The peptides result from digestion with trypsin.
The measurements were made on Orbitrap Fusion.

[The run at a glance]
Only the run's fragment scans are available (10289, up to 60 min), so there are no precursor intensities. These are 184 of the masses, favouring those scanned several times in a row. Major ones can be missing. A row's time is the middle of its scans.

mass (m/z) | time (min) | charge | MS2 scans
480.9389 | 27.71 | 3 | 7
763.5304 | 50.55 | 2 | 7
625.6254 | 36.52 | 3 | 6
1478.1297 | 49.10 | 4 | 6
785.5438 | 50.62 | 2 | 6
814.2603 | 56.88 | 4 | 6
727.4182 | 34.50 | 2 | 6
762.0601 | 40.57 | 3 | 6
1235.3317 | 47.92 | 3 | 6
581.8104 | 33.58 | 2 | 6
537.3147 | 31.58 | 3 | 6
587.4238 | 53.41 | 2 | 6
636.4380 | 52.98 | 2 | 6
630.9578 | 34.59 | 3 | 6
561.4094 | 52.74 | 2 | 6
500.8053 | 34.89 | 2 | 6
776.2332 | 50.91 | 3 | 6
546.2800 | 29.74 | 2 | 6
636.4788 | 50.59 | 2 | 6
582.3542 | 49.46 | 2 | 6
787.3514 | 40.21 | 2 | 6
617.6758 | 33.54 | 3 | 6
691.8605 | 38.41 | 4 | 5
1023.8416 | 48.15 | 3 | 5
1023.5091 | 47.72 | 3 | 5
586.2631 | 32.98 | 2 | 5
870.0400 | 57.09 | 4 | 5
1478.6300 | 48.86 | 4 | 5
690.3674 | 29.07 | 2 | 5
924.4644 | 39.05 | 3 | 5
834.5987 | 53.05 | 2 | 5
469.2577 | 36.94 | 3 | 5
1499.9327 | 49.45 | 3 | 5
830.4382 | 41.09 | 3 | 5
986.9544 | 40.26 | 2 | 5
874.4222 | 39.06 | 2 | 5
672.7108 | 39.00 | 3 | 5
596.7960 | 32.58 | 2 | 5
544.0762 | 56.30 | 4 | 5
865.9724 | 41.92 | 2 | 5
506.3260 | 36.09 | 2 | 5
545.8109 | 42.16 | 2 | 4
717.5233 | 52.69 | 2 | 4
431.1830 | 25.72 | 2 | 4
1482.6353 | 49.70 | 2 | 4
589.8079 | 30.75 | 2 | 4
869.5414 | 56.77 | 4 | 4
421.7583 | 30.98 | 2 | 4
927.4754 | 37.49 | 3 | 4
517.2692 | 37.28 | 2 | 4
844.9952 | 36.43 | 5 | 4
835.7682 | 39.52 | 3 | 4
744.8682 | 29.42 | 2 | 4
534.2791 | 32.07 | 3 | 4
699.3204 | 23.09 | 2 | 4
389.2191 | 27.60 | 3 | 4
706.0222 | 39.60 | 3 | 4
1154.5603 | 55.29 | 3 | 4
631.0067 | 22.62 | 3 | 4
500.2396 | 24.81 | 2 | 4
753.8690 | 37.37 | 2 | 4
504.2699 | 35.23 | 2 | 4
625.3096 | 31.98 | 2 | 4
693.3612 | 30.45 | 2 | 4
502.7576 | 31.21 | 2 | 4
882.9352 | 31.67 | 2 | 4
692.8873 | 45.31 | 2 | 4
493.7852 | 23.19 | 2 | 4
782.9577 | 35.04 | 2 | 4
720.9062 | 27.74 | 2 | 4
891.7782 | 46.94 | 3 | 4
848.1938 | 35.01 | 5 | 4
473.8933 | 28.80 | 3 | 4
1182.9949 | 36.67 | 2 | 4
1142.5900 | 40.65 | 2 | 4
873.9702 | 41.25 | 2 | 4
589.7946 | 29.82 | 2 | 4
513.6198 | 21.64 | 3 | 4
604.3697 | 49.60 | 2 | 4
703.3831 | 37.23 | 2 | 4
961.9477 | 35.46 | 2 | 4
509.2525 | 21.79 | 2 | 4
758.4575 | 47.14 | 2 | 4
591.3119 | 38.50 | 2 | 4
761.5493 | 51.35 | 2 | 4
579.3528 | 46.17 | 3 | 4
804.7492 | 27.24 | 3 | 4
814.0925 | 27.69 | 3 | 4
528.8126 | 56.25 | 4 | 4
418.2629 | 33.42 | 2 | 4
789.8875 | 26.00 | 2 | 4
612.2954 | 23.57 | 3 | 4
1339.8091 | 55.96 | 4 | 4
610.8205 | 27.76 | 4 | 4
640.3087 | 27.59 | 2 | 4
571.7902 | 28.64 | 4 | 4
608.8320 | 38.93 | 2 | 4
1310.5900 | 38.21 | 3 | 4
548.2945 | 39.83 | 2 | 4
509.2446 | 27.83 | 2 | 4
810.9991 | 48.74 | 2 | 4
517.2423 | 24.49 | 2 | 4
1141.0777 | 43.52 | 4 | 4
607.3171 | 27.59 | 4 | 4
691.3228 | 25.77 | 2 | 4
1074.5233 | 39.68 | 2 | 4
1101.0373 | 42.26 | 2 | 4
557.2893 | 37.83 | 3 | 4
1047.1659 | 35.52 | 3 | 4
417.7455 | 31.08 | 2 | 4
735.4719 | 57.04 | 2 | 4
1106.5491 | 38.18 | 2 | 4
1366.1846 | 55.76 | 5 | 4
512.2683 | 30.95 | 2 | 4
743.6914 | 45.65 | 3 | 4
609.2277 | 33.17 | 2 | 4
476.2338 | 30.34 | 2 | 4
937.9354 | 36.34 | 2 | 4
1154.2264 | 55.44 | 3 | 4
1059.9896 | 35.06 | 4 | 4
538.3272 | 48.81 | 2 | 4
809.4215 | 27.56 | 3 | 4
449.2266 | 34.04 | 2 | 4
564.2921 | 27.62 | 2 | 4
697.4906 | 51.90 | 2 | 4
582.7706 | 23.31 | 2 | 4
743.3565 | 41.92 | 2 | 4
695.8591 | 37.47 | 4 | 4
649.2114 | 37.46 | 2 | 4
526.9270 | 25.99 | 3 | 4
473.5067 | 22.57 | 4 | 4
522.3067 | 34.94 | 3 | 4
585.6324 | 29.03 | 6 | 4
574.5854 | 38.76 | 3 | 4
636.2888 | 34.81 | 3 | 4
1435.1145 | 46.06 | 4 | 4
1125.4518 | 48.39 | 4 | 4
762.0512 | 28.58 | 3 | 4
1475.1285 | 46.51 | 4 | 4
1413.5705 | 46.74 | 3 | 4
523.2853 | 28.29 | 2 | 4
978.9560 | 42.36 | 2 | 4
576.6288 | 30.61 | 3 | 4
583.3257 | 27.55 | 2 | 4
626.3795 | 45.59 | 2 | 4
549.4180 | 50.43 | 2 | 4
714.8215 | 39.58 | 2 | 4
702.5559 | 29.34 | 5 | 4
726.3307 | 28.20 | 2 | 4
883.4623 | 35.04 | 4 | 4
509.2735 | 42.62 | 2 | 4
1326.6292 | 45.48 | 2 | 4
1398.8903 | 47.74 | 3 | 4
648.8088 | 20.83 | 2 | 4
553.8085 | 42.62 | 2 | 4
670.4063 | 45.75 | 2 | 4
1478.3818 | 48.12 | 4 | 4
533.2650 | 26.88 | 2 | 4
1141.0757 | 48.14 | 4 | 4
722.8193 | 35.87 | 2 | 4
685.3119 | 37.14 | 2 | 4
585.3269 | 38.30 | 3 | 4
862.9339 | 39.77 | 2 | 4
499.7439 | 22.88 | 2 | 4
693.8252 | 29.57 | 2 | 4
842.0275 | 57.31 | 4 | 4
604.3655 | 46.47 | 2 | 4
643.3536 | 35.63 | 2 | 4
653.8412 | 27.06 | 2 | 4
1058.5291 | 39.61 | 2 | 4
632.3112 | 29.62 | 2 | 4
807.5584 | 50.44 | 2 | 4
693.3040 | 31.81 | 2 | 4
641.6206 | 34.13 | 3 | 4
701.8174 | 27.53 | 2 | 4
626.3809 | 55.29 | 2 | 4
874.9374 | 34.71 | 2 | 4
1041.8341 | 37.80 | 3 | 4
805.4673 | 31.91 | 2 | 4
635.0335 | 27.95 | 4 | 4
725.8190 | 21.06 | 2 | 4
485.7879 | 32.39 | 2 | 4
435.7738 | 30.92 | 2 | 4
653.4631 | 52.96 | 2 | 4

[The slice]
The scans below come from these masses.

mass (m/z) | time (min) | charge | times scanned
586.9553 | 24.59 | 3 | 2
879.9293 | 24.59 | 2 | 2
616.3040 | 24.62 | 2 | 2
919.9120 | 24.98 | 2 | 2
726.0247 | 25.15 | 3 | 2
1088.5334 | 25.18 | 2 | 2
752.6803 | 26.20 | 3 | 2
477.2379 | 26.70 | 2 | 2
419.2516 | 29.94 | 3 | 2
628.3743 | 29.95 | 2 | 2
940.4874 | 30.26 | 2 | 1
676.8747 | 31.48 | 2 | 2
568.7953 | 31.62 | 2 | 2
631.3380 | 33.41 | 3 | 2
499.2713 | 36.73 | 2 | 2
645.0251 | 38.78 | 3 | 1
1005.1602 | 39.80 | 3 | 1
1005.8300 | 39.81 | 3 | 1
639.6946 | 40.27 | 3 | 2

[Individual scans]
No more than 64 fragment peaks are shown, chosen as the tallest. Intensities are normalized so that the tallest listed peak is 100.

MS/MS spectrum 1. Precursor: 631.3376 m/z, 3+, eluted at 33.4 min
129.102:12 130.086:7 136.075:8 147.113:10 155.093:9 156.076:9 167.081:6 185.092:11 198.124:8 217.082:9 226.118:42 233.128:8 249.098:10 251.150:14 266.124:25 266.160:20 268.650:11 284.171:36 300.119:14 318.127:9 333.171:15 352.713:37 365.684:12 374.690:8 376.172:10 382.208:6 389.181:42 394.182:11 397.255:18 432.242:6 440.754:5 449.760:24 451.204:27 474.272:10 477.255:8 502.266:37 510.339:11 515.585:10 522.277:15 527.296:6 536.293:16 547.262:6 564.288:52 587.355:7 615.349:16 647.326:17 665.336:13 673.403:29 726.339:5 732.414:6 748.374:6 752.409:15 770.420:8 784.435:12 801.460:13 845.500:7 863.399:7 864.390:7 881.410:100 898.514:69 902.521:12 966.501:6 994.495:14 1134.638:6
Proposed peptide: HQQGITTDIPQYIIHK - almost certain, 99%
Fragment assignments: 129.102 is y1-H2O+, 130.086 is y1-NH3+, 136.075 is immonium Y, 147.113 is y1+, 198.124 is int PQ-CO, 217.082 is int TD, 226.118 is int PQ, 249.098 is b2-NH3+, 251.150 is int IH, 266.124 is b2+, 266.160 is y2-H2O+, 284.171 is y2+, 300.119 is int TTD-H2O, 318.127 is int TTD, 333.171 is b6++, 374.690 is b7-H2O++, 376.172 is b3-H2O+, 389.181 is int PQY, 394.182 is b3+, 397.255 is y3+, 449.760 is y7++, 451.204 is b4+, 502.266 is int IPQY, 510.339 is y4+, 527.296 is int YIIH, 536.293 is a5+, 547.262 is b5-NH3+, 564.288 is b5+, 615.349 is int PQYII, 647.326 is b6-H2O+, 665.336 is b6+, 673.403 is y5+, 748.374 is b13++, 752.409 is int PQYIIH, 784.435 is y6-NH3+, 801.460 is y6+, 863.399 is b8-H2O+, 864.390 is b8-NH3+, 881.410 is b8+, 898.514 is y7+, 966.501 is a9+, 994.495 is b9+

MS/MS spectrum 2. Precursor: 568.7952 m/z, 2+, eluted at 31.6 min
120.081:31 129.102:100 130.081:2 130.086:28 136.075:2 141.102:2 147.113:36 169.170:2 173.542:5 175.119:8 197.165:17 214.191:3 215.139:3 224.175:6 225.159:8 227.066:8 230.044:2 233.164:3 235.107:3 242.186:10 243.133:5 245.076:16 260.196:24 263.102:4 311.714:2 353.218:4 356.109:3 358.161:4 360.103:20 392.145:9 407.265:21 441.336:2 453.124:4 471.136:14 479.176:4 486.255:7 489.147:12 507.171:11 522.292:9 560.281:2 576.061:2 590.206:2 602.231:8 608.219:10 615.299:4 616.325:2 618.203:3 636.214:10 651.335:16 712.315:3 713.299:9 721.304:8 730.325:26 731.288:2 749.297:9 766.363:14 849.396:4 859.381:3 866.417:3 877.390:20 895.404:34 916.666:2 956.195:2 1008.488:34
Proposed peptide: KLEDEDFLK - almost certain, 99%
Fragment assignments: 120.081 is immonium F, 129.102 is y1-H2O+, 130.086 is y1-NH3+, 147.113 is y1+, 214.191 is a2+, 215.139 is int LE-CO, 224.175 is b2-H2O+, 225.159 is b2-NH3+, 227.066 is int ED-H2O, 235.107 is int DF-CO, 242.186 is b2+, 243.133 is int LE, 245.076 is int ED, 260.196 is y2+, 263.102 is int DF, 353.218 is b3-H2O+, 358.161 is int LED, 360.103 is int DED, 392.145 is int EDF, 407.265 is y3+, 486.255 is b4+, 489.147 is int EDED, 507.171 is int DEDF, 522.292 is y4+, 560.281 is precursor-NH3++, 615.299 is b5+, 651.335 is y5+, 712.315 is b6-H2O+, 713.299 is b6-NH3+, 730.325 is b6+, 766.363 is y6+, 849.396 is a7+, 859.381 is b7-H2O+, 877.390 is b7+, 895.404 is y7+, 1008.488 is y8+

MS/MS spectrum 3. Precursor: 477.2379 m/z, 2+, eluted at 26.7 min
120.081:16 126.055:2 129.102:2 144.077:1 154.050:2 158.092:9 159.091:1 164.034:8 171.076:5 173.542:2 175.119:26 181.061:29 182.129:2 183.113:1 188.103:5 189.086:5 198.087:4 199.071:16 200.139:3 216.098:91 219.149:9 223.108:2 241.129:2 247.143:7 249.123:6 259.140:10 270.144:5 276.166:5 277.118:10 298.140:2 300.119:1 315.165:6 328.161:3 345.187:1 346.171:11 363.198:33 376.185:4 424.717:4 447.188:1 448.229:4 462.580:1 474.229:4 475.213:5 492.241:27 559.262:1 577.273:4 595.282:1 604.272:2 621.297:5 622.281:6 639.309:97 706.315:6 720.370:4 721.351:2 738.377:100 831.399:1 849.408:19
Proposed peptide: SQVFESTR - almost certain, 99%
Fragment assignments: 120.081 is immonium F, 158.092 is y1-NH3+, 171.076 is int ST-H2O, 175.119 is y1+, 188.103 is a2+, 189.086 is int ST, 198.087 is b2-H2O+, 199.071 is b2-NH3+, 216.098 is b2+, 219.149 is int VF-CO, 247.143 is int VF, 249.123 is int FE-CO, 259.140 is y2-NH3+, 276.166 is y2+, 277.118 is int FE, 298.140 is b3-NH3+, 315.165 is b3+, 345.187 is y3-H2O+, 346.171 is y3-NH3+, 363.198 is y3+, 376.185 is int VFE, 424.717 is y7-H2O++, 474.229 is y4-H2O+, 475.213 is y4-NH3+, 492.241 is y4+, 621.297 is y5-H2O+, 622.281 is y5-NH3+, 639.309 is y5+, 720.370 is y6-H2O+, 721.351 is y6-NH3+, 738.377 is y6+, 849.408 is y7-NH3+

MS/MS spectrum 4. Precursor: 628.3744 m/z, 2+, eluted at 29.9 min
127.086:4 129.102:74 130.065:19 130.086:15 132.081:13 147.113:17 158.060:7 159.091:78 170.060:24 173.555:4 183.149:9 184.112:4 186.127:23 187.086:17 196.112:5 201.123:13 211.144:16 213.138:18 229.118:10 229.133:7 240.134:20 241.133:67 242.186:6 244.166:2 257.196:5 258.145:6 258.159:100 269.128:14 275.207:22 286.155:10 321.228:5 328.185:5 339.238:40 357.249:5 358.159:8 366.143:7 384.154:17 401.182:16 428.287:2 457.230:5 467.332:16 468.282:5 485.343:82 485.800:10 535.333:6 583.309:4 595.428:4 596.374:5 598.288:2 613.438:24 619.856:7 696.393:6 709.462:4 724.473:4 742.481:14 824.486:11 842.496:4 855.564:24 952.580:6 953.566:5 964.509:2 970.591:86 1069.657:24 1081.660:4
Proposed peptide: WVDLEKPLKK - almost certain, 99%
Fragment assignments: 129.102 is y1-H2O+, 130.086 is y1-NH3+, 147.113 is y1+, 159.091 is immonium W, 183.149 is int PL-CO, 201.123 is int DL-CO, 211.144 is int PL, 229.118 is int DL, 240.134 is int EK-H2O, 242.186 is int LK, 257.196 is y2-H2O+, 258.145 is int EK, 258.159 is a2+, 275.207 is y2+, 286.155 is b2+, 328.185 is int VDL, 339.238 is int KPL, 358.159 is int DLE, 401.182 is b3+, 428.287 is y7++, 457.230 is int VDLE, 467.332 is y4-H2O+, 468.282 is int LEKP, 485.343 is y4+, 485.800 is y8++, 535.333 is y9++, 613.438 is y5+, 619.856 is precursor-NH3++, 724.473 is y6-H2O+, 742.481 is y6+, 855.564 is y7+, 952.580 is y8-H2O+, 953.566 is y8-NH3+, 964.509 is b8-NH3+, 970.591 is y8+, 1069.657 is y9+

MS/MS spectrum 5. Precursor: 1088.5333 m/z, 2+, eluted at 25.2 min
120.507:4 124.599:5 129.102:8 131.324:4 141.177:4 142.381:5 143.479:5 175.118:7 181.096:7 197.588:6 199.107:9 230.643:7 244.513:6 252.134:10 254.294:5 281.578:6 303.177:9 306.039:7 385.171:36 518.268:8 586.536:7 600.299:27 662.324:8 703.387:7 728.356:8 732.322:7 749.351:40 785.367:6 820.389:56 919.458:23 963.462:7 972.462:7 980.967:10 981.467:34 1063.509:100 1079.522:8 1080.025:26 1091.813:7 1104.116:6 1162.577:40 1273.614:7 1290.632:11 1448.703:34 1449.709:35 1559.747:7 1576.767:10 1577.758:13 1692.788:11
Proposed peptide: KSPTADQGTQVGSVASGSSQQR - almost certain, 99%
Fragment assignments: 175.118 is y1+, 199.107 is b2-NH3+, 303.177 is y2+, 385.171 is int PTAD, 518.268 is y4+, 600.299 is b6+, 662.324 is y6+, 728.356 is b7+, 732.322 is y7-NH3+, 749.351 is y7+, 820.389 is y8+, 919.458 is y9+, 972.462 is y20-NH3++, 980.967 is y20++, 1063.509 is y11+, 1079.522 is precursor-H2O++, 1080.025 is precursor-NH3++, 1162.577 is y12+, 1273.614 is y13-NH3+, 1290.632 is y13+, 1448.703 is y15+, 1449.709 is y15+ isotope, 1559.747 is y16-NH3+, 1576.767 is y16+, 1577.758 is y16+ isotope

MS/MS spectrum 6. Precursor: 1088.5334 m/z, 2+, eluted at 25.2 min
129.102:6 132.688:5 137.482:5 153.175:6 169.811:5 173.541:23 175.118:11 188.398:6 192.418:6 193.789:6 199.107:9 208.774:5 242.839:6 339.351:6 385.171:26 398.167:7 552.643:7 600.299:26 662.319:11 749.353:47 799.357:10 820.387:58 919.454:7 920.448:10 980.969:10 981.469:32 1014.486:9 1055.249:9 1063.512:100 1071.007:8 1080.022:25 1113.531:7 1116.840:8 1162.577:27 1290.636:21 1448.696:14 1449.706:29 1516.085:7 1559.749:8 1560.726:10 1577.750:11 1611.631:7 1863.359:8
The same precursor as scan 5 and at about the same time. The peaks in common include scan 5's y7+, y8+, y9+, y11+, y12+, y13+, y15+ and y20++.
Proposed peptide: KSPTADQGTQVGSVASGSSQQR - almost certain, 99%
Fragment assignments: 175.118 is y1+, 199.107 is b2-NH3+, 385.171 is int PTAD, 600.299 is b6+, 662.319 is y6+, 749.353 is y7+, 820.387 is y8+, 919.454 is y9+, 980.969 is y20++, 1014.486 is b10+, 1063.512 is y11+, 1080.022 is precursor-NH3++, 1162.577 is y12+, 1290.636 is y13+, 1448.696 is y15+, 1559.749 is y16-NH3+

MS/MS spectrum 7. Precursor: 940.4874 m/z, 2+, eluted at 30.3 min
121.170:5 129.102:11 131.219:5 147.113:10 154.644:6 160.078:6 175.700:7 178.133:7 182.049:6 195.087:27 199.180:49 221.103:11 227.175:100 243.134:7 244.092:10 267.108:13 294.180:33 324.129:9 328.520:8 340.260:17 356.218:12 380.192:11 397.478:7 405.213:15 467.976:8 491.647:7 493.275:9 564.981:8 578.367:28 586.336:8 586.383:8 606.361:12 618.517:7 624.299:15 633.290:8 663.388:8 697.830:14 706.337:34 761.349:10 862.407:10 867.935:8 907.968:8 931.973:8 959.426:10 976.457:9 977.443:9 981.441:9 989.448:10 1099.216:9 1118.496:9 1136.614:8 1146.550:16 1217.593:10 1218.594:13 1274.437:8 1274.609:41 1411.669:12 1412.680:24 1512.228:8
Proposed peptide: ILLEHGAGINTHSNEFK - almost certain, 99%
Fragment assignments: 129.102 is y1-H2O+, 147.113 is y1+, 195.087 is int HG, 199.180 is a2+, 227.175 is b2+, 243.134 is int LE, 244.092 is int NE, 267.108 is int EH, 294.180 is y2+, 324.129 is int EHG, 340.260 is b3+, 356.218 is int LLE, 380.192 is int LEH, 405.213 is y3-H2O+, 493.275 is int LLEH, 578.367 is a5+, 606.361 is b5+, 624.299 is y5+, 663.388 is b6+, 697.830 is y13-NH3++, 706.337 is y13++, 761.349 is y6+, 862.407 is y7+, 931.973 is precursor-NH3++, 959.426 is y8-NH3+, 976.457 is y8+, 1146.550 is y10+, 1217.593 is y11+, 1218.594 is y11+ isotope, 1274.609 is y12+, 1411.669 is y13+

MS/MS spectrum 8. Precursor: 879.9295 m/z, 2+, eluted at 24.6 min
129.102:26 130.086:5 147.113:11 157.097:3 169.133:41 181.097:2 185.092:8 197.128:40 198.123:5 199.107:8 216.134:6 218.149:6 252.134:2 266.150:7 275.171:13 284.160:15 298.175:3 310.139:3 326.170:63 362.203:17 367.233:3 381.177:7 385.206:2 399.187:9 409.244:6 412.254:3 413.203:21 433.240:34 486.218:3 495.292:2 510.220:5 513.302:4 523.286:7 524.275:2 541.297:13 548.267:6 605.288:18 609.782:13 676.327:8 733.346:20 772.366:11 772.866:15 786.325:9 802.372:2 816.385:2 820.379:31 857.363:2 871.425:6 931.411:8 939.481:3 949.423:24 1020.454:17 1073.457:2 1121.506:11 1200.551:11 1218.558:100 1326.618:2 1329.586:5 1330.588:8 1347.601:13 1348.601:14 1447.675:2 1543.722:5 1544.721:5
Proposed peptide: KSPVEPTAESGAGDASGAK - almost certain, 99%
Fragment assignments: 129.102 is y1-H2O+, 130.086 is y1-NH3+, 147.113 is y1+, 157.097 is int SP-CO, 169.133 is int PV-CO, 185.092 is int SP, 197.128 is int PV, 198.123 is b2-H2O+, 199.107 is b2-NH3+, 216.134 is b2+, 218.149 is y2+, 266.150 is int SPV-H2O, 275.171 is y3+, 284.160 is int SPV, 326.170 is int PVE, 362.203 is y4+, 399.187 is int EPTA, 412.254 is b4+, 413.203 is int SPVE, 433.240 is y5+, 486.218 is int PTAES, 513.302 is a5+, 523.286 is b5-H2O+, 524.275 is b5-NH3+, 541.297 is b5+, 548.267 is y6+, 605.288 is y7+, 609.782 is y14++, 676.327 is y8+, 733.346 is y9+, 772.366 is y17++, 772.866 is y17++ isotope, 802.372 is y10-H2O+, 820.379 is y10+, 931.411 is y11-H2O+, 939.481 is b9+, 949.423 is y11+, 1020.454 is y12+, 1121.506 is y13+, 1200.551 is y14-H2O+, 1218.558 is y14+, 1326.618 is b14+, 1329.586 is y15-H2O+, 1330.588 is y15-H2O+ isotope, 1347.601 is y15+, 1348.601 is y15+ isotope, 1543.722 is y17+, 1544.721 is y17+ isotope

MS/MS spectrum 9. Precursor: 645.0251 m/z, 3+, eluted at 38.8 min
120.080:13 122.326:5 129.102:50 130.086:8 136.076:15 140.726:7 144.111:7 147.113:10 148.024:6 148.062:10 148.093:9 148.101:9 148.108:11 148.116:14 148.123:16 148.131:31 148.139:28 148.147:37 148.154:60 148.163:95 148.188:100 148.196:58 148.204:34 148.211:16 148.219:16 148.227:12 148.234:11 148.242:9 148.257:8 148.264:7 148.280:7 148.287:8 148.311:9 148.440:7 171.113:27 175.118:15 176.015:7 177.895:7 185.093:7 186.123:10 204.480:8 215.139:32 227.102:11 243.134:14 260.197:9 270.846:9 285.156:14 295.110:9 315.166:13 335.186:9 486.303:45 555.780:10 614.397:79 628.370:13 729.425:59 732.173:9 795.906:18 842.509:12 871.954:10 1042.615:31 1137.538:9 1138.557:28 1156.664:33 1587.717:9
Proposed peptide: LGNVM[Oxidation]FVNSLIDKPITR - almost certain, 99%
Fragment assignments: 120.080 is immonium F, 171.113 is b2+, 175.118 is y1+, 186.123 is y3-H2O++, 285.156 is b3+, 315.166 is int NSL, 486.303 is y4+, 614.397 is y5+, 628.370 is y11++, 729.425 is y6+, 842.509 is y7+, 1042.615 is y9+, 1156.664 is y10+

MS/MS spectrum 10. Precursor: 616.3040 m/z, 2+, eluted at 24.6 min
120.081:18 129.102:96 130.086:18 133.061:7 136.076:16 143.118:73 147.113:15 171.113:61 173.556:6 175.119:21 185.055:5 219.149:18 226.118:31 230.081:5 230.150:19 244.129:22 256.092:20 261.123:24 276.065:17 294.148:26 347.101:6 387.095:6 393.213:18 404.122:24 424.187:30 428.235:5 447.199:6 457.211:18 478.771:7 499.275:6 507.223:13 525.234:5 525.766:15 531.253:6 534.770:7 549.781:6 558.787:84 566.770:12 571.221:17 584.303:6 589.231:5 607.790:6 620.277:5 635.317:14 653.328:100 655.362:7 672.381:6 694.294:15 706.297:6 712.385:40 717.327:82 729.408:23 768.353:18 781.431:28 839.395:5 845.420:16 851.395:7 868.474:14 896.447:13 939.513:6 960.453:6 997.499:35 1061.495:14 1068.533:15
Proposed peptide: VATDKPYYM[Oxidation]K - almost certain, 99%
Fragment assignments: 129.102 is y1-H2O+, 130.086 is y1-NH3+, 136.076 is immonium Y, 143.118 is a2+, 147.113 is y1+, 171.113 is b2+, 230.150 is y2-CH4SO+, 294.148 is y2+, 393.213 is y3-CH4SO+, 424.187 is int PYY, 457.211 is y3+, 531.253 is y8++, 534.770 is y9-CH4SO++, 566.770 is y9++, 571.221 is int PYYM[Oxidation], 584.303 is precursor-CH4SO++, 607.790 is precursor-NH3++, 620.277 is y4+, 653.328 is y5-CH4SO+, 717.327 is y5+, 845.420 is y6+, 896.447 is y7-CH4SO+, 960.453 is y7+, 997.499 is y8-CH4SO+, 1061.495 is y8+, 1068.533 is y9-CH4SO+

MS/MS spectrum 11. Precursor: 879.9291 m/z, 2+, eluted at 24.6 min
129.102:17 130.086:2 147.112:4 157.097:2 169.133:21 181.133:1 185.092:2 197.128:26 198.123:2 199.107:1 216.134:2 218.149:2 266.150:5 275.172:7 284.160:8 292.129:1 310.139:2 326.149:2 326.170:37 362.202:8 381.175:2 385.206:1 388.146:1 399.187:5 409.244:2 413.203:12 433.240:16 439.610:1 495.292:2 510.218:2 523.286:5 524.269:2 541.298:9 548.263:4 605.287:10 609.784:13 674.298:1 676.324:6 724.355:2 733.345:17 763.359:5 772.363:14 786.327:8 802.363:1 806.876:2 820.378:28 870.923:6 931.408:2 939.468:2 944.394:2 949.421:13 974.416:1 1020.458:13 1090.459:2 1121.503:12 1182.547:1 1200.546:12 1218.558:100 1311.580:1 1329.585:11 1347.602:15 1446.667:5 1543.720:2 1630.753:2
Same precursor as scan 8 and at about the same time. Shared peaks include scan 8's y11+, y12+, y13+, y14+, y14++, y15+, y17+ and y17++.
Proposed peptide: KSPVEPTAESGAGDASGAK - almost certain, 99%
Fragment assignments: 129.102 is y1-H2O+, 130.086 is y1-NH3+, 147.112 is y1+, 157.097 is int SP-CO, 169.133 is int PV-CO, 185.092 is int SP, 197.128 is int PV, 198.123 is b2-H2O+, 199.107 is b2-NH3+, 216.134 is b2+, 218.149 is y2+, 266.150 is int SPV-H2O, 275.172 is y3+, 284.160 is int SPV, 326.170 is int PVE, 362.202 is y4+, 399.187 is int EPTA, 413.203 is int SPVE, 433.240 is y5+, 523.286 is b5-H2O+, 524.269 is b5-NH3+, 541.298 is b5+, 548.263 is y6+, 605.287 is y7+, 609.784 is y14++, 674.298 is y15++, 676.324 is y8+, 733.345 is y9+, 763.359 is y17-H2O++, 772.363 is y17++, 802.363 is y10-H2O+, 806.876 is b18++, 820.378 is y10+, 870.923 is precursor-H2O++, 931.408 is y11-H2O+, 939.468 is b9+, 949.421 is y11+, 1020.458 is y12+, 1121.503 is y13+, 1200.546 is y14-H2O+, 1218.558 is y14+, 1329.585 is y15-H2O+, 1347.602 is y15+, 1446.667 is y16+, 1543.720 is y17+, 1630.753 is y18+

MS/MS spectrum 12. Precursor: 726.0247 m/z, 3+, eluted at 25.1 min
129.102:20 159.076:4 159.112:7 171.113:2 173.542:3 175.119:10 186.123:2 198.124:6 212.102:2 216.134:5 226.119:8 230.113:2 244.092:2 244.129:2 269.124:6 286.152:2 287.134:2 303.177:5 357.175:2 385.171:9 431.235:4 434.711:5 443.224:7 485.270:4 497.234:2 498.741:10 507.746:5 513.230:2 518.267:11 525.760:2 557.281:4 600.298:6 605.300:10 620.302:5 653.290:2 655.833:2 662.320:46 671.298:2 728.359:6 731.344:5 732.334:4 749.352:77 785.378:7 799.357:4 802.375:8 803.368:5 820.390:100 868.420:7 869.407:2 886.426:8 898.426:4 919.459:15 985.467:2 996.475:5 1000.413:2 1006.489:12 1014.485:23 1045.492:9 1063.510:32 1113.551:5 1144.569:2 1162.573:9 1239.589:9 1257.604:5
The same neutral mass as scan 6, at another charge and at about the same time. Shared peaks include that scan's b10+, y1+, y6+, y7+, y8+, y9+, y11+ and y12+.
Proposed peptide: KSPTADQGTQVGSVASGSSQQR - almost certain, 99%
Fragment assignments: 159.076 is int GT, 171.113 is int VA, 175.119 is y1+, 198.124 is b2-H2O+, 212.102 is int TQ-H2O, 216.134 is b2+, 226.119 is int VGS-H2O, 230.113 is int TQ, 244.092 is int DQ, 244.129 is int VGS, 269.124 is int QGT-H2O, 286.152 is y2-NH3+, 287.134 is int QGT, 303.177 is y2+, 357.175 is int SPTA, 385.171 is int PTAD, 431.235 is y3+, 434.711 is b9-H2O++, 485.270 is b5+, 498.741 is b10-H2O++, 507.746 is b10++, 513.230 is int PTADQ, 518.267 is y4+, 557.281 is b11++, 600.298 is b6+, 605.300 is y5+, 620.302 is b13-H2O++, 662.320 is y6+, 728.359 is b7+, 731.344 is y7-H2O+, 749.352 is y7+, 785.378 is b8+, 802.375 is y8-H2O+, 803.368 is y8-NH3+, 820.390 is y8+, 868.420 is b9-H2O+, 869.407 is b9-NH3+, 886.426 is b9+, 919.459 is y9+, 996.475 is b10-H2O+, 1006.489 is y10+, 1014.485 is b10+, 1045.492 is y11-H2O+, 1063.510 is y11+, 1113.551 is b11+, 1144.569 is y12-H2O+, 1162.573 is y12+, 1239.589 is b13-H2O+, 1257.604 is b13+

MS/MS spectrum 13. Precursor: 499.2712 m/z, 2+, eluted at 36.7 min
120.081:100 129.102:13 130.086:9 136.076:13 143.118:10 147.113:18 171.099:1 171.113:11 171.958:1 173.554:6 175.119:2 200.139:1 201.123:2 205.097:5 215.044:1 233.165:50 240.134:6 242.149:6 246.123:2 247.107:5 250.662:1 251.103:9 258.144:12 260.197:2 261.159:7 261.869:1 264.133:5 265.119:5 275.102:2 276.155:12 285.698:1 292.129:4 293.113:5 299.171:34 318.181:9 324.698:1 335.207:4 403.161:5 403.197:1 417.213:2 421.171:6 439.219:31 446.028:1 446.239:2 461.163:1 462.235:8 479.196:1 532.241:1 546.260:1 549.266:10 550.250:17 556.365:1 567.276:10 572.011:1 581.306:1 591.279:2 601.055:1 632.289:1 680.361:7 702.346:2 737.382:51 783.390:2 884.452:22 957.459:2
Proposed peptide: LFGLQYEK - almost certain, 99%
Fragment assignments: 120.081 is immonium F, 129.102 is y1-H2O+, 130.086 is y1-NH3+, 136.076 is immonium Y, 143.118 is int GL-CO, 147.113 is y1+, 171.113 is int GL, 205.097 is int FG, 233.165 is a2+, 242.149 is int LQ, 258.144 is y2-H2O+, 261.159 is b2+, 264.133 is int QY-CO, 265.119 is int YE-CO, 275.102 is int YE-H2O, 276.155 is y2+, 292.129 is int QY, 293.113 is int YE, 299.171 is int GLQ, 318.181 is b3+, 403.161 is int QYE-H2O, 421.171 is int QYE, 439.219 is y3+, 446.239 is int FGLQ, 462.235 is int GLQY, 549.266 is y4-H2O+, 550.250 is y4-NH3+, 567.276 is y4+, 680.361 is y5+, 737.382 is y6+, 884.452 is y7+

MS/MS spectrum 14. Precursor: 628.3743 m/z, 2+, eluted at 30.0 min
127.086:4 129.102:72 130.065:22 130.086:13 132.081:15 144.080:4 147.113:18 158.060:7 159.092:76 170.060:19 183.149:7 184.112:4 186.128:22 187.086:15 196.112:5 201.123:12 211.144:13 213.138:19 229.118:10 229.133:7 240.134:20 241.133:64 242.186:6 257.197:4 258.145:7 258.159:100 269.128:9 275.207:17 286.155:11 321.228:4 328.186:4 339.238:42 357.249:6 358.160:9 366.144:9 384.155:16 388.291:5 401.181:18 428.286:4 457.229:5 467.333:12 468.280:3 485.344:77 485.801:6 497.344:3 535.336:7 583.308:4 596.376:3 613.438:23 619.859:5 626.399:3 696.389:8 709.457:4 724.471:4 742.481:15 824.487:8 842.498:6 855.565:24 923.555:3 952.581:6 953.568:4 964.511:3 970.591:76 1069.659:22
The same precursor as scan 4 and at about the same time. Shared peaks include scan 4's y5+, y6+, y7+, y7++, y8+, y8++, y9+ and y9++.
Proposed peptide: WVDLEKPLKK - almost certain, 99%
Fragment assignments: 129.102 is y1-H2O+, 130.086 is y1-NH3+, 147.113 is y1+, 159.092 is immonium W, 183.149 is int PL-CO, 201.123 is int DL-CO, 211.144 is int PL, 229.118 is int DL, 240.134 is int EK-H2O, 242.186 is int LK, 257.197 is y2-H2O+, 258.145 is int EK, 258.159 is a2+, 275.207 is y2+, 286.155 is b2+, 328.186 is int VDL, 339.238 is int KPL, 358.160 is int DLE, 388.291 is y3+, 401.181 is b3+, 428.286 is y7++, 457.229 is int VDLE, 467.333 is y4-H2O+, 468.280 is int LEKP, 485.344 is y4+, 485.801 is y8++, 535.336 is y9++, 613.438 is y5+, 619.859 is precursor-NH3++, 724.471 is y6-H2O+, 742.481 is y6+, 855.565 is y7+, 952.581 is y8-H2O+, 953.568 is y8-NH3+, 964.511 is b8-NH3+, 970.591 is y8+, 1069.659 is y9+

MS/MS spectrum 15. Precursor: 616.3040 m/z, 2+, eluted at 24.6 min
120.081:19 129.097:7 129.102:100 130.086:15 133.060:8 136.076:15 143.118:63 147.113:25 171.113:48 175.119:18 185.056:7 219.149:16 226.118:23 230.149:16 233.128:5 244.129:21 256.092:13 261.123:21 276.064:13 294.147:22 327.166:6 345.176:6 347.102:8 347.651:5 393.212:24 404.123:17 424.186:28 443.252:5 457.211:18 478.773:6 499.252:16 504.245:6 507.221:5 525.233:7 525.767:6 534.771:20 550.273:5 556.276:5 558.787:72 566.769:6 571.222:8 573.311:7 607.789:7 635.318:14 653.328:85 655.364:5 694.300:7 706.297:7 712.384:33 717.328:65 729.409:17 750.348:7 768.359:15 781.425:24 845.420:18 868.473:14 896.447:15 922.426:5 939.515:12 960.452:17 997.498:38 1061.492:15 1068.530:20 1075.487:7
The same precursor as scan 10 and at about the same time. Recurring here: scan 10's y1+, y2+, y3+, y5+, y6+, y7+, y8+ and y9++.
Proposed peptide: VATDKPYYM[Oxidation]K - almost certain, 99%
Fragment assignments: 129.102 is y1-H2O+, 130.086 is y1-NH3+, 136.076 is immonium Y, 143.118 is a2+, 147.113 is y1+, 171.113 is b2+, 230.149 is y2-CH4SO+, 294.147 is y2+, 327.166 is int TDK-H2O, 345.176 is int TDK, 393.212 is y3-CH4SO+, 424.186 is int PYY, 457.211 is y3+, 504.245 is int DKPY, 534.771 is y9-CH4SO++, 556.276 is y4-CH4SO+, 566.769 is y9++, 571.222 is int PYYM[Oxidation], 607.789 is precursor-NH3++, 653.328 is y5-CH4SO+, 717.328 is y5+, 781.425 is y6-CH4SO+, 845.420 is y6+, 896.447 is y7-CH4SO+, 960.452 is y7+, 997.498 is y8-CH4SO+, 1061.492 is y8+, 1068.530 is y9-CH4SO+

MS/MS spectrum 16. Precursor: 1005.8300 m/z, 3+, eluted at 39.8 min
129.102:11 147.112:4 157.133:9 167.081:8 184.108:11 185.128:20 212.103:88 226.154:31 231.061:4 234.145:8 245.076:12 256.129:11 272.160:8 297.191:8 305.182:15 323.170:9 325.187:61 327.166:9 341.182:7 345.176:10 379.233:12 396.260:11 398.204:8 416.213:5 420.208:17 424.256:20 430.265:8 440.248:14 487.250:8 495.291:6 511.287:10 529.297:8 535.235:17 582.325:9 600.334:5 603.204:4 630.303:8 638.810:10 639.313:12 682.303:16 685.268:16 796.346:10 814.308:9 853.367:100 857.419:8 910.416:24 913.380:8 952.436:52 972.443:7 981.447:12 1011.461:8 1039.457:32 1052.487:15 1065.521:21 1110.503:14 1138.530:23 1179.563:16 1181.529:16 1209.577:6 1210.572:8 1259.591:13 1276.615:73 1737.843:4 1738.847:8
Proposed peptide: LASSVAAPKPLDEDDEVPNLVGNFDDASK with an M+2 precursor - almost certain, 99%
Fragment assignments: 129.102 is y1-H2O+, 147.112 is y1+, 157.133 is a2+, 184.108 is int PN-CO, 185.128 is b2+, 212.103 is int PN, 226.154 is int PK, 231.061 is int DD, 234.145 is y2+, 245.076 is int DE, 272.160 is b3+, 297.191 is int APK, 305.182 is y3+, 325.187 is int PNL, 341.182 is b4-H2O+, 345.176 is int ASSV, 420.208 is y4+, 424.256 is int VPNL, 440.248 is b5-H2O+, 511.287 is b6-H2O+, 529.297 is b6+, 535.235 is y5+, 582.325 is b7-H2O+, 600.334 is b7+, 630.303 is y12-NH3++, 638.810 is y12++, 639.313 is y12++ isotope, 682.303 is y6+, 685.268 is int PLDEDD, 796.346 is y7+, 853.367 is y8+, 952.436 is y9+, 1065.521 is y10+, 1179.563 is y11+, 1259.591 is y12-NH3+, 1276.615 is y12+, 1737.843 is b17+, 1738.847 is b17+ isotope

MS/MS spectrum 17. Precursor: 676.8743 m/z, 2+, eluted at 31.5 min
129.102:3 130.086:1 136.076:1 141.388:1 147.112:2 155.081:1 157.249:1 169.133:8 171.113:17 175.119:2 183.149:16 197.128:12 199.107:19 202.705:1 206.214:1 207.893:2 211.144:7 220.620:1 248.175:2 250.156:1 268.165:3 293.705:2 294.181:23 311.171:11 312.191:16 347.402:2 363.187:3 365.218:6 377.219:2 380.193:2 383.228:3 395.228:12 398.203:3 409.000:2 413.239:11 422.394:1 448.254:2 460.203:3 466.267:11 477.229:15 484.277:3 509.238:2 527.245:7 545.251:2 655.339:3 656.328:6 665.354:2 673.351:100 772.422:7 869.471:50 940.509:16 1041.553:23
Proposed peptide: TPITAPVPVNSEK - almost certain, 99%
Fragment assignments: 129.102 is y1-H2O+, 130.086 is y1-NH3+, 147.112 is y1+, 169.133 is int PV-CO, 171.113 is a2+, 183.149 is int PI-CO, 197.128 is int PV, 199.107 is b2+, 211.144 is int PI, 268.165 is int APV, 294.181 is b3-H2O+, 311.171 is int PVN, 312.191 is b3+, 363.187 is y3+, 365.218 is int APVP, 383.228 is int PITA, 395.228 is b4-H2O+, 398.203 is int PVNS, 413.239 is b4+, 460.203 is y4-NH3+, 466.267 is b5-H2O+, 477.229 is y4+, 484.277 is b5+, 527.245 is int PVNSE, 655.339 is y6-H2O+, 656.328 is y6-NH3+, 673.351 is y6+, 772.422 is y7+, 869.471 is y8+, 940.509 is y9+, 1041.553 is y10+

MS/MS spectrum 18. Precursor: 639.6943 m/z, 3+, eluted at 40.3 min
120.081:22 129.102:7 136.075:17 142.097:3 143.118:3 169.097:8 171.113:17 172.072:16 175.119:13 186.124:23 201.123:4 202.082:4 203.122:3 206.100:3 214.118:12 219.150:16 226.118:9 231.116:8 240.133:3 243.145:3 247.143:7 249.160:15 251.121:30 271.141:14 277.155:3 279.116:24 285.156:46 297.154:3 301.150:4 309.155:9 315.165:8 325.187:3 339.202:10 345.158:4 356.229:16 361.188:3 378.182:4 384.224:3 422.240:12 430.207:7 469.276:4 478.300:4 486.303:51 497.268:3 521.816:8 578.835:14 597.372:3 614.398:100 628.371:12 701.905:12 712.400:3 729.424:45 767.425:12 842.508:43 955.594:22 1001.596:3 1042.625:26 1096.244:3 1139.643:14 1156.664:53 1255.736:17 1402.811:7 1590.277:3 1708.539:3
Relative to scan 9, the neutral mass is about 15.99 Da lighter. The peaks in common include that scan's y1+, y4+, y5+, y6+, y7+, y9+, y10+ and y11++.
Proposed peptide: LGNVMFVNSLIDKPITR - almost certain, 99%
Fragment assignments: 120.081 is immonium F, 143.118 is a2+, 171.113 is b2+, 172.072 is int GN, 175.119 is y1+, 186.124 is y3-H2O++, 201.123 is int SL, 202.082 is int NS, 203.122 is int VM-CO, 214.118 is int NV, 219.150 is int FV-CO, 231.116 is int VM, 247.143 is int FV, 251.121 is int MF-CO, 271.141 is int GNV, 279.116 is int MF, 285.156 is b3+, 297.154 is int NSL-H2O, 301.150 is int VNS, 315.165 is int NSL, 345.158 is int NVM, 356.229 is a4+, 361.188 is int FVN, 378.182 is int VMF, 384.224 is b4+, 469.276 is y4-NH3+, 478.300 is y8++, 486.303 is y4+, 521.816 is y9++, 578.835 is y10++, 597.372 is y5-NH3+, 614.398 is y5+, 628.371 is y11++, 701.905 is y12++, 712.400 is y6-NH3+, 729.424 is y6+, 767.425 is y13++, 842.508 is y7+, 955.594 is y8+, 1042.625 is y9+, 1139.643 is y10-NH3+, 1156.664 is y10+, 1255.736 is y11+, 1402.811 is y12+

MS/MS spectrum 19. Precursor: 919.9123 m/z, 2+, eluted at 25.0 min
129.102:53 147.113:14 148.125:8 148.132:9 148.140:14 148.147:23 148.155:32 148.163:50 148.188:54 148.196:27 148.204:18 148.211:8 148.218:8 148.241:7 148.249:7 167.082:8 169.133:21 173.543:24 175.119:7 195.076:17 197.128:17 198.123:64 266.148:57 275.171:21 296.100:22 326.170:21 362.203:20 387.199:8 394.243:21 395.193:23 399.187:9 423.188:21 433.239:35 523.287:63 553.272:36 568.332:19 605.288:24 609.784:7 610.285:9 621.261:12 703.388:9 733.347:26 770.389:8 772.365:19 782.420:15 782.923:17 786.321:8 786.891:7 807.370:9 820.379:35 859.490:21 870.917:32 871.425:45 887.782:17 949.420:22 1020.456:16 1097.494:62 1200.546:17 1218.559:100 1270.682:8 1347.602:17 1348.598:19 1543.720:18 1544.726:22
Compared with scan 8, the neutral mass is about 79.97 Da heavier. The peaks in common include scan 8's y10+, y11+, y12+, y14+, y14++, y15+, y17+ and y17++. Shifted by that mass: scan 8's b2+ to 296.100, b5+ to 621.261.
Proposed peptide: KS[Phospho]PVEPTAESGAGDASGAK - highly likely, 95%
Fragment assignments: 129.102 is y1-H2O+, 147.113 is y1+, 169.133 is int PV-CO, 197.128 is int PV, 198.123 is b2-H3PO4+, 275.171 is y3+, 296.100 is b2+, 326.170 is int PVE, 362.203 is y4+, 394.243 is b4-H3PO4+, 399.187 is int EPTA, 433.239 is y5+, 523.287 is b5-H3PO4+, 605.288 is y7+, 609.784 is y14++, 610.285 is y14++ isotope, 621.261 is b5+, 733.347 is y9+, 772.365 is y17++, 820.379 is y10+, 870.917 is precursor-H3PO4++, 871.425 is precursor-H3PO4++ isotope, 949.420 is y11+, 1020.456 is y12+, 1200.546 is y14-H2O+, 1218.559 is y14+, 1347.602 is y15+, 1348.598 is y15+ isotope, 1543.720 is y17+, 1544.726 is y17+ isotope

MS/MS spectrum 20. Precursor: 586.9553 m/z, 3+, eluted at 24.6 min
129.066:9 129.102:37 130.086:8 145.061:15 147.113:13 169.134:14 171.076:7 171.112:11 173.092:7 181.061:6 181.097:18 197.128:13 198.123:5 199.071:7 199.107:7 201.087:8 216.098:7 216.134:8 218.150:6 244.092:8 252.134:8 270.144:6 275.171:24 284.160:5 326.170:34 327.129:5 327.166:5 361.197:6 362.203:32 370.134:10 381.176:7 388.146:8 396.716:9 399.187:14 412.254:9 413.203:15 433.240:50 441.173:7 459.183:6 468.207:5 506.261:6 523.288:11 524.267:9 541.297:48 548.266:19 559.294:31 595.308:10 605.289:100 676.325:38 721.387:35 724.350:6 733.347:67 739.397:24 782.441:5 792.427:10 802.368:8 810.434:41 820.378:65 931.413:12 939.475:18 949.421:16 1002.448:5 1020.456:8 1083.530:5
Same neutral mass as scan 8, in a different charge state and at about the same time. Recurring here: that scan's y5+, y6+, y7+, y8+, y9+, y10+, y11+ and y12+.
Proposed peptide: KSPVEPTAESGAGDASGAK - almost certain, 99%
Fragment assignments: 129.066 is int GA, 129.102 is y1-H2O+, 130.086 is y1-NH3+, 145.061 is int SG, 147.113 is y1+, 169.134 is int PV-CO, 173.092 is y4-NH3++, 197.128 is int PV, 198.123 is b2-H2O+, 199.107 is b2-NH3+, 201.087 is int AE, 216.098 is int SGA, 216.134 is b2+, 218.150 is y2+, 244.092 is int AGD, 252.134 is int PTA-H2O, 270.144 is int PTA, 275.171 is y3+, 284.160 is int SPV, 326.170 is int PVE, 361.197 is b7-H2O++, 362.203 is y4+, 396.716 is b8-H2O++, 399.187 is int EPTA, 412.254 is b4+, 413.203 is int SPVE, 433.240 is y5+, 523.288 is b5-H2O+, 524.267 is b5-NH3+, 541.297 is b5+, 548.266 is y6+, 595.308 is int PVEPTA, 605.289 is y7+, 676.325 is y8+, 721.387 is b7-H2O+, 733.347 is y9+, 739.397 is b7+, 782.441 is a8+, 792.427 is b8-H2O+, 802.368 is y10-H2O+, 810.434 is b8+, 820.378 is y10+, 931.413 is y11-H2O+, 939.475 is b9+, 949.421 is y11+, 1002.448 is y12-H2O+, 1020.456 is y12+, 1083.530 is b11+

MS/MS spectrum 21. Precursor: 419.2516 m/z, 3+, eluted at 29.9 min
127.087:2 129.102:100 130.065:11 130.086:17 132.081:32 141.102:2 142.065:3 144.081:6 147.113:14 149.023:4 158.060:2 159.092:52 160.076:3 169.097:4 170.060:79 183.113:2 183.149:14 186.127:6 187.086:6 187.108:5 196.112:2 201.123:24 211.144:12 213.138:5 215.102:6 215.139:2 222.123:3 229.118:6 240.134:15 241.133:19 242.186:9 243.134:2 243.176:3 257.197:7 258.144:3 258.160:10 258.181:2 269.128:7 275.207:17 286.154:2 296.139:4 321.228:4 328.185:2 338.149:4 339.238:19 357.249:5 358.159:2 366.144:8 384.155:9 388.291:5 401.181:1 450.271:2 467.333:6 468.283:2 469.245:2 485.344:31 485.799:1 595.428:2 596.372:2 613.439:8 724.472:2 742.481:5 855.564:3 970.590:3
The same neutral mass as scan 14, in a different charge state and at about the same time. The peaks in common include scan 14's y2+, y3+, y4+, y5+, y6+, y7+, y8+ and y8++.
Proposed peptide: WVDLEKPLKK - almost certain, 99%
Fragment assignments: 129.102 is y1-H2O+, 130.086 is y1-NH3+, 147.113 is y1+, 159.092 is immonium W, 243.176 is y4++, 257.197 is y2-H2O+, 258.160 is a2+, 258.181 is y2-NH3+, 275.207 is y2+, 286.154 is b2+, 328.185 is int VDL, 339.238 is int KPL, 358.159 is int DLE, 388.291 is y3+, 401.181 is b3+, 467.333 is y4-H2O+, 468.283 is int LEKP, 485.344 is y4+, 485.799 is y8++, 613.439 is y5+, 724.472 is y6-H2O+, 742.481 is y6+, 855.564 is y7+, 970.590 is y8+

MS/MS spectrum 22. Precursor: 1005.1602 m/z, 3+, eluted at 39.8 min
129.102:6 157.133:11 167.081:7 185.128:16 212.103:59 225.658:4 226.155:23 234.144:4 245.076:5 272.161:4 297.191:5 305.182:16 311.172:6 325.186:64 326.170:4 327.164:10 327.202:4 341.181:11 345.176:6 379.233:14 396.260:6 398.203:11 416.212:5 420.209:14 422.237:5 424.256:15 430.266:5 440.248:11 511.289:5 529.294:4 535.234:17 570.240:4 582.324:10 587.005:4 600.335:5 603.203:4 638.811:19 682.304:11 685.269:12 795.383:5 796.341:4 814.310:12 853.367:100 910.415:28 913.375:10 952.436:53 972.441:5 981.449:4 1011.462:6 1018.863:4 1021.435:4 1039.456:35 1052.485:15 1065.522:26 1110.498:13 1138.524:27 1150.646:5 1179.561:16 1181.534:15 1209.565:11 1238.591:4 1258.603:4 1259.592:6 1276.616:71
Proposed peptide: LASSVAAPKPLDEDDEVPNLVGNFDDASK - almost certain, 99%
Fragment assignments: 129.102 is y1-H2O+, 157.133 is a2+, 185.128 is b2+, 212.103 is int PN, 226.155 is int PK, 234.144 is y2+, 245.076 is int DE, 272.161 is b3+, 297.191 is int APK, 305.182 is y3+, 311.172 is int VPN, 325.186 is int PNL, 326.170 is int PLD, 327.202 is int NLV, 341.181 is b4-H2O+, 345.176 is int ASSV, 420.209 is y4+, 424.256 is int VPNL, 440.248 is b5-H2O+, 511.289 is b6-H2O+, 529.294 is b6+, 535.234 is y5+, 570.240 is int PLDED, 582.324 is b7-H2O+, 600.335 is b7+, 638.811 is y12++, 682.304 is y6+, 685.269 is int PLDEDD, 796.341 is y7+, 853.367 is y8+, 952.436 is y9+, 1065.522 is y10+, 1150.646 is b12+, 1179.561 is y11+, 1258.603 is y12-H2O+, 1259.592 is y12-NH3+, 1276.616 is y12+

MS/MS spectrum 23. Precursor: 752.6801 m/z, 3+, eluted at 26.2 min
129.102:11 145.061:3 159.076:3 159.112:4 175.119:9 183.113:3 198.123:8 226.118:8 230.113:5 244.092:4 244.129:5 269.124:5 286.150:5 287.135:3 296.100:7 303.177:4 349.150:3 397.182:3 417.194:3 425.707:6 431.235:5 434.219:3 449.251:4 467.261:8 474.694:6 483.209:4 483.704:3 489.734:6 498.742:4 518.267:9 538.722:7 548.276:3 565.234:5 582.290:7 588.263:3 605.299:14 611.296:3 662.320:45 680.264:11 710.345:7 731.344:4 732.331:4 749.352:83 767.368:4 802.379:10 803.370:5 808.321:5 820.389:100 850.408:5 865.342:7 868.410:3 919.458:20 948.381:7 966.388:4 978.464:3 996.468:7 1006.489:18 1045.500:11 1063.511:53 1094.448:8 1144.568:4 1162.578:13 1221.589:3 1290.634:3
Relative to scan 12, this peptide measures about 79.97 Da heavier. Recurring here: scan 12's y5+, y6+, y7+, y8+, y9+, y10+, y11+ and y12+. Shifted by that mass: that scan's b2+ to 296.100, b5+ to 565.234, b6+ to 680.264, b7+ to 808.321, b8+ to 865.342.
Proposed peptide: KS[Phospho]PTADQGTQVGSVASGSSQQR - almost certain, 98%
Fragment assignments: 145.061 is int GS, 159.076 is int GT, 175.119 is y1+, 198.123 is b2-H3PO4+, 226.118 is int VGS-H2O, 230.113 is int TQ, 244.092 is int DQ, 244.129 is int VGS, 269.124 is int QGT-H2O, 286.150 is y2-NH3+, 287.135 is int QGT, 296.100 is b2+, 303.177 is y2+, 431.235 is y3+, 467.261 is b5-H3PO4+, 474.694 is b9-H2O++, 483.704 is b9++, 498.742 is b10-H3PO4++, 518.267 is y4+, 538.722 is b10-H2O++, 548.276 is b11-H3PO4++, 565.234 is b5+, 582.290 is b6-H3PO4+, 605.299 is y5+, 662.320 is y6+, 680.264 is b6+, 710.345 is b7-H3PO4+, 731.344 is y7-H2O+, 732.331 is y7-NH3+, 749.352 is y7+, 767.368 is b8-H3PO4+, 802.379 is y8-H2O+, 803.370 is y8-NH3+, 808.321 is b7+, 820.389 is y8+, 865.342 is b8+, 868.410 is b9-H3PO4+, 919.458 is y9+, 948.381 is b9-H2O+, 966.388 is b9+, 996.468 is b10-H3PO4+, 1006.489 is y10+, 1045.500 is y11-H2O+, 1063.511 is y11+, 1094.448 is b10+, 1144.568 is y12-H2O+, 1162.578 is y12+, 1290.634 is y13+

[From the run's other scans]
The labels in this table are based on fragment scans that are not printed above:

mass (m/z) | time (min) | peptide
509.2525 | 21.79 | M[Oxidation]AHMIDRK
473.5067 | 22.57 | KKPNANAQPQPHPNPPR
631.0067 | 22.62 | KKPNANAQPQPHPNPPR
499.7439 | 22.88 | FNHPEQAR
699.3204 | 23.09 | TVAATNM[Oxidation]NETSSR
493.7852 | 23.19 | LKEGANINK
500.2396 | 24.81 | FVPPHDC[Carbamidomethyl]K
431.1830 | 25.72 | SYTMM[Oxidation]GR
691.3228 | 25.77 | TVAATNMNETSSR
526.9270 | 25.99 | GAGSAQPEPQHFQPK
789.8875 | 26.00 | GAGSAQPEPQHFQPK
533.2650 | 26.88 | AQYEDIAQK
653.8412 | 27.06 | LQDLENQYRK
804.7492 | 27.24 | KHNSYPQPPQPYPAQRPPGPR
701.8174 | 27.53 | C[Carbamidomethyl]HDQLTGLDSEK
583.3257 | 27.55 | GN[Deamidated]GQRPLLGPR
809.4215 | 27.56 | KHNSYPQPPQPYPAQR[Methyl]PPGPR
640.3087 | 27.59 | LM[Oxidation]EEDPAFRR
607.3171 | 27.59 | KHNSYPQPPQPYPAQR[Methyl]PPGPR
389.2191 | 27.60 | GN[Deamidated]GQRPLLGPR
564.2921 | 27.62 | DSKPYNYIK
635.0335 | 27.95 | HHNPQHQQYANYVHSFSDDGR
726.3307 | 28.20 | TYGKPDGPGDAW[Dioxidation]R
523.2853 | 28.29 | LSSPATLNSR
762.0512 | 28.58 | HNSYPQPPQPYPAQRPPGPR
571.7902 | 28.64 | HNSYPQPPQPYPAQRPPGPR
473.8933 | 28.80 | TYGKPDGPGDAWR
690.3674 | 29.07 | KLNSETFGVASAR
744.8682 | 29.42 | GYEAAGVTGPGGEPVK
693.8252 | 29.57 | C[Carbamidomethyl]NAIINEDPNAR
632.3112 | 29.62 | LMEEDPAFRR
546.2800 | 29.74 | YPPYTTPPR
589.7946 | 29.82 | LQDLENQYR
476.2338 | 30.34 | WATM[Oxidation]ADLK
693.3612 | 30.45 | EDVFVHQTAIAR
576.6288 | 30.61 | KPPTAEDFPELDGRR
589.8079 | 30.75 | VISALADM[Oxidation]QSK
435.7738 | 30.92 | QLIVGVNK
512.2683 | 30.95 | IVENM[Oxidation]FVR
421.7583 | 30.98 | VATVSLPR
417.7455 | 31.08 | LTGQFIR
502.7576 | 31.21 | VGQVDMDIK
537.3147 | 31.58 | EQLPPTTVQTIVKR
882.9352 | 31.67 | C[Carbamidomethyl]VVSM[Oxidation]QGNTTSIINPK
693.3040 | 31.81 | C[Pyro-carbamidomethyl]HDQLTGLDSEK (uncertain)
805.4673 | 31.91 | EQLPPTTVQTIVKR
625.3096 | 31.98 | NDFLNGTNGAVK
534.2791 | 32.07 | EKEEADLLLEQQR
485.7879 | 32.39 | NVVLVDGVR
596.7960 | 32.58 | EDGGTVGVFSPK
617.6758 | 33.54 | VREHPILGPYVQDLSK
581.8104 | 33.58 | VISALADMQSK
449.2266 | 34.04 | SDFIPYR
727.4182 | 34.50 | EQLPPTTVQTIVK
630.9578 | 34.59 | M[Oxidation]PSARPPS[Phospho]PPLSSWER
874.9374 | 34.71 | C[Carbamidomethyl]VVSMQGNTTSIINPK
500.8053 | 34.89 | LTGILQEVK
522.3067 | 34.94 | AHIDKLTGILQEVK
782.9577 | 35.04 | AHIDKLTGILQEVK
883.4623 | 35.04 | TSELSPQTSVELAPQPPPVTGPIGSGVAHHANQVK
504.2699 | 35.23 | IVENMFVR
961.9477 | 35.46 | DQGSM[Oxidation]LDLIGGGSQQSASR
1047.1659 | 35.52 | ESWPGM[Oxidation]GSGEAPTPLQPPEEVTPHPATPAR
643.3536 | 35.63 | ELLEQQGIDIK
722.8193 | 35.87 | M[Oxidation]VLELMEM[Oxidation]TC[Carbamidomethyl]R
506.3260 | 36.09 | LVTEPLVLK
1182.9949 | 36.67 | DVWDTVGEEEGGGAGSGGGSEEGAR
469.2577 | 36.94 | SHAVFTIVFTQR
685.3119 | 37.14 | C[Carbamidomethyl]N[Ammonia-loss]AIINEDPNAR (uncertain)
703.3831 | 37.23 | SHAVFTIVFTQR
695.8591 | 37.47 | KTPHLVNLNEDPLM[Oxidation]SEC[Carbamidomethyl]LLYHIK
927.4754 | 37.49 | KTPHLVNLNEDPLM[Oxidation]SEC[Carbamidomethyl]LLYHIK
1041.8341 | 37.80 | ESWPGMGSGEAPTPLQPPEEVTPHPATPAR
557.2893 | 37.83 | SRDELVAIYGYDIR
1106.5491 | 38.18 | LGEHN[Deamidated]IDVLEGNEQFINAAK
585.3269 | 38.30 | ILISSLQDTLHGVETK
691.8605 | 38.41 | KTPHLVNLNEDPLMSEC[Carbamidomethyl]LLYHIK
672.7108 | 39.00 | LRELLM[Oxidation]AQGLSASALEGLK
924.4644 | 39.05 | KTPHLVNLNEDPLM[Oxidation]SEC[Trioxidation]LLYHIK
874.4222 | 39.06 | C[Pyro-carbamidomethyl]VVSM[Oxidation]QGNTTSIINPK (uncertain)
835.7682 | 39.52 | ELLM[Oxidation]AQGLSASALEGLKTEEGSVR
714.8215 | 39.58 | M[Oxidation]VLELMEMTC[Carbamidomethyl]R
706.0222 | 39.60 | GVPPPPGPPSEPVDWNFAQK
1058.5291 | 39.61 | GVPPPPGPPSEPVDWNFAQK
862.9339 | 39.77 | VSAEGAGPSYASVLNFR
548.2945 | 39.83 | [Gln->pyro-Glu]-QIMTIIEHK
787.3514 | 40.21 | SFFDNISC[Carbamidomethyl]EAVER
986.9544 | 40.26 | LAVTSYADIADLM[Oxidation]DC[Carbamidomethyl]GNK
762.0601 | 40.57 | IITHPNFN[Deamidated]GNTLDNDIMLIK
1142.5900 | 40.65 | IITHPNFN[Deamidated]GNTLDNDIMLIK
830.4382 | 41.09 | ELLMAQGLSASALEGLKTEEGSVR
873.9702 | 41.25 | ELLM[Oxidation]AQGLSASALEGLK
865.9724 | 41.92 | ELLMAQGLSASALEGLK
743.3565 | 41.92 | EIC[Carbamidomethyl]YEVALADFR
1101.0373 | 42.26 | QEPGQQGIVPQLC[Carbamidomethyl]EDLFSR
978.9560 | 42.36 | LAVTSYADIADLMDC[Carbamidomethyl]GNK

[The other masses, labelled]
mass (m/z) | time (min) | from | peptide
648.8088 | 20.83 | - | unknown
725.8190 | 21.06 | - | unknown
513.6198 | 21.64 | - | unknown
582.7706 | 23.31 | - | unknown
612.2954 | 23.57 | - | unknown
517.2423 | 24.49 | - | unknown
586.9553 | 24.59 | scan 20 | KSPVEPTAESGAGDASGAK
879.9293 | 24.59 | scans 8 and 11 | KSPVEPTAESGAGDASGAK
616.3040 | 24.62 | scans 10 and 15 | VATDKPYYM[Oxidation]K
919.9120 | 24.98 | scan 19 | KS[Phospho]PVEPTAESGAGDASGAK
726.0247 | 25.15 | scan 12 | KSPTADQGTQVGSVASGSSQQR
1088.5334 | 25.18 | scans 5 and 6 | KSPTADQGTQVGSVASGSSQQR
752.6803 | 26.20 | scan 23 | KS[Phospho]PTADQGTQVGSVASGSSQQR
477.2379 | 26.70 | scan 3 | SQVFESTR
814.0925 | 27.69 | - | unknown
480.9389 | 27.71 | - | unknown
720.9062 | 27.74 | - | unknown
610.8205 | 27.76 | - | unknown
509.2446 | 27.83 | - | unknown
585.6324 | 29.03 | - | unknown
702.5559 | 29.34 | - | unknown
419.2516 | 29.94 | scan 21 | WVDLEKPLKK
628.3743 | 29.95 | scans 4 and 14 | WVDLEKPLKK
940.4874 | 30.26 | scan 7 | ILLEHGAGINTHSNEFK
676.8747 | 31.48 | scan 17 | TPITAPVPVNSEK
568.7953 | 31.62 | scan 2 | KLEDEDFLK
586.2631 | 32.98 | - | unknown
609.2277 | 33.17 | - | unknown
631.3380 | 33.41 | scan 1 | HQQGITTDIPQYIIHK
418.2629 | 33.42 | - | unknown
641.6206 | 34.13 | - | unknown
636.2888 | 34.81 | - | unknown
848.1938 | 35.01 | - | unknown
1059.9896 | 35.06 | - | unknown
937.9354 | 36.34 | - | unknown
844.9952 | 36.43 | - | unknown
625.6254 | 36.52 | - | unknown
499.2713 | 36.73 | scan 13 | LFGLQYEK
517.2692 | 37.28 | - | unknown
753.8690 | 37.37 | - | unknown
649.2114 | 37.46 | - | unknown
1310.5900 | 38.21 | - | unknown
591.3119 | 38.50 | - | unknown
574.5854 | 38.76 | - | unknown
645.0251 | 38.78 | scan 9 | LGNVM[Oxidation]FVNSLIDKPITR
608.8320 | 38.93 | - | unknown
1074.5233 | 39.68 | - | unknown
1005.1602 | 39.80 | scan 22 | LASSVAAPKPLDEDDEVPNLVGNFDDASK
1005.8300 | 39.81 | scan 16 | LASSVAAPKPLDEDDEVPNLVGNFDDASK with an M+2 precursor
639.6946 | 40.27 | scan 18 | LGNVMFVNSLIDKPITR
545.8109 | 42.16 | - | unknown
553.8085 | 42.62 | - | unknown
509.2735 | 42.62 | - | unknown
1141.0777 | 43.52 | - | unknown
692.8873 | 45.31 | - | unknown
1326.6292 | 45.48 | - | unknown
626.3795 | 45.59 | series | likely an ethoxylated polymer, in a series with steps of C2H4O
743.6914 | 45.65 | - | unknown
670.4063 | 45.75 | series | likely an ethoxylated polymer, in a series with steps of C2H4O
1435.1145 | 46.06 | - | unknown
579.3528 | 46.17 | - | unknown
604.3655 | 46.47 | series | likely an ethoxylated polymer, in a series with steps of C2H4O
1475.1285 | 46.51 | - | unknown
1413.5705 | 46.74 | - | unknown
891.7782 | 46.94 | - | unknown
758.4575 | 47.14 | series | likely an ethoxylated polymer, in a series with steps of C2H4O
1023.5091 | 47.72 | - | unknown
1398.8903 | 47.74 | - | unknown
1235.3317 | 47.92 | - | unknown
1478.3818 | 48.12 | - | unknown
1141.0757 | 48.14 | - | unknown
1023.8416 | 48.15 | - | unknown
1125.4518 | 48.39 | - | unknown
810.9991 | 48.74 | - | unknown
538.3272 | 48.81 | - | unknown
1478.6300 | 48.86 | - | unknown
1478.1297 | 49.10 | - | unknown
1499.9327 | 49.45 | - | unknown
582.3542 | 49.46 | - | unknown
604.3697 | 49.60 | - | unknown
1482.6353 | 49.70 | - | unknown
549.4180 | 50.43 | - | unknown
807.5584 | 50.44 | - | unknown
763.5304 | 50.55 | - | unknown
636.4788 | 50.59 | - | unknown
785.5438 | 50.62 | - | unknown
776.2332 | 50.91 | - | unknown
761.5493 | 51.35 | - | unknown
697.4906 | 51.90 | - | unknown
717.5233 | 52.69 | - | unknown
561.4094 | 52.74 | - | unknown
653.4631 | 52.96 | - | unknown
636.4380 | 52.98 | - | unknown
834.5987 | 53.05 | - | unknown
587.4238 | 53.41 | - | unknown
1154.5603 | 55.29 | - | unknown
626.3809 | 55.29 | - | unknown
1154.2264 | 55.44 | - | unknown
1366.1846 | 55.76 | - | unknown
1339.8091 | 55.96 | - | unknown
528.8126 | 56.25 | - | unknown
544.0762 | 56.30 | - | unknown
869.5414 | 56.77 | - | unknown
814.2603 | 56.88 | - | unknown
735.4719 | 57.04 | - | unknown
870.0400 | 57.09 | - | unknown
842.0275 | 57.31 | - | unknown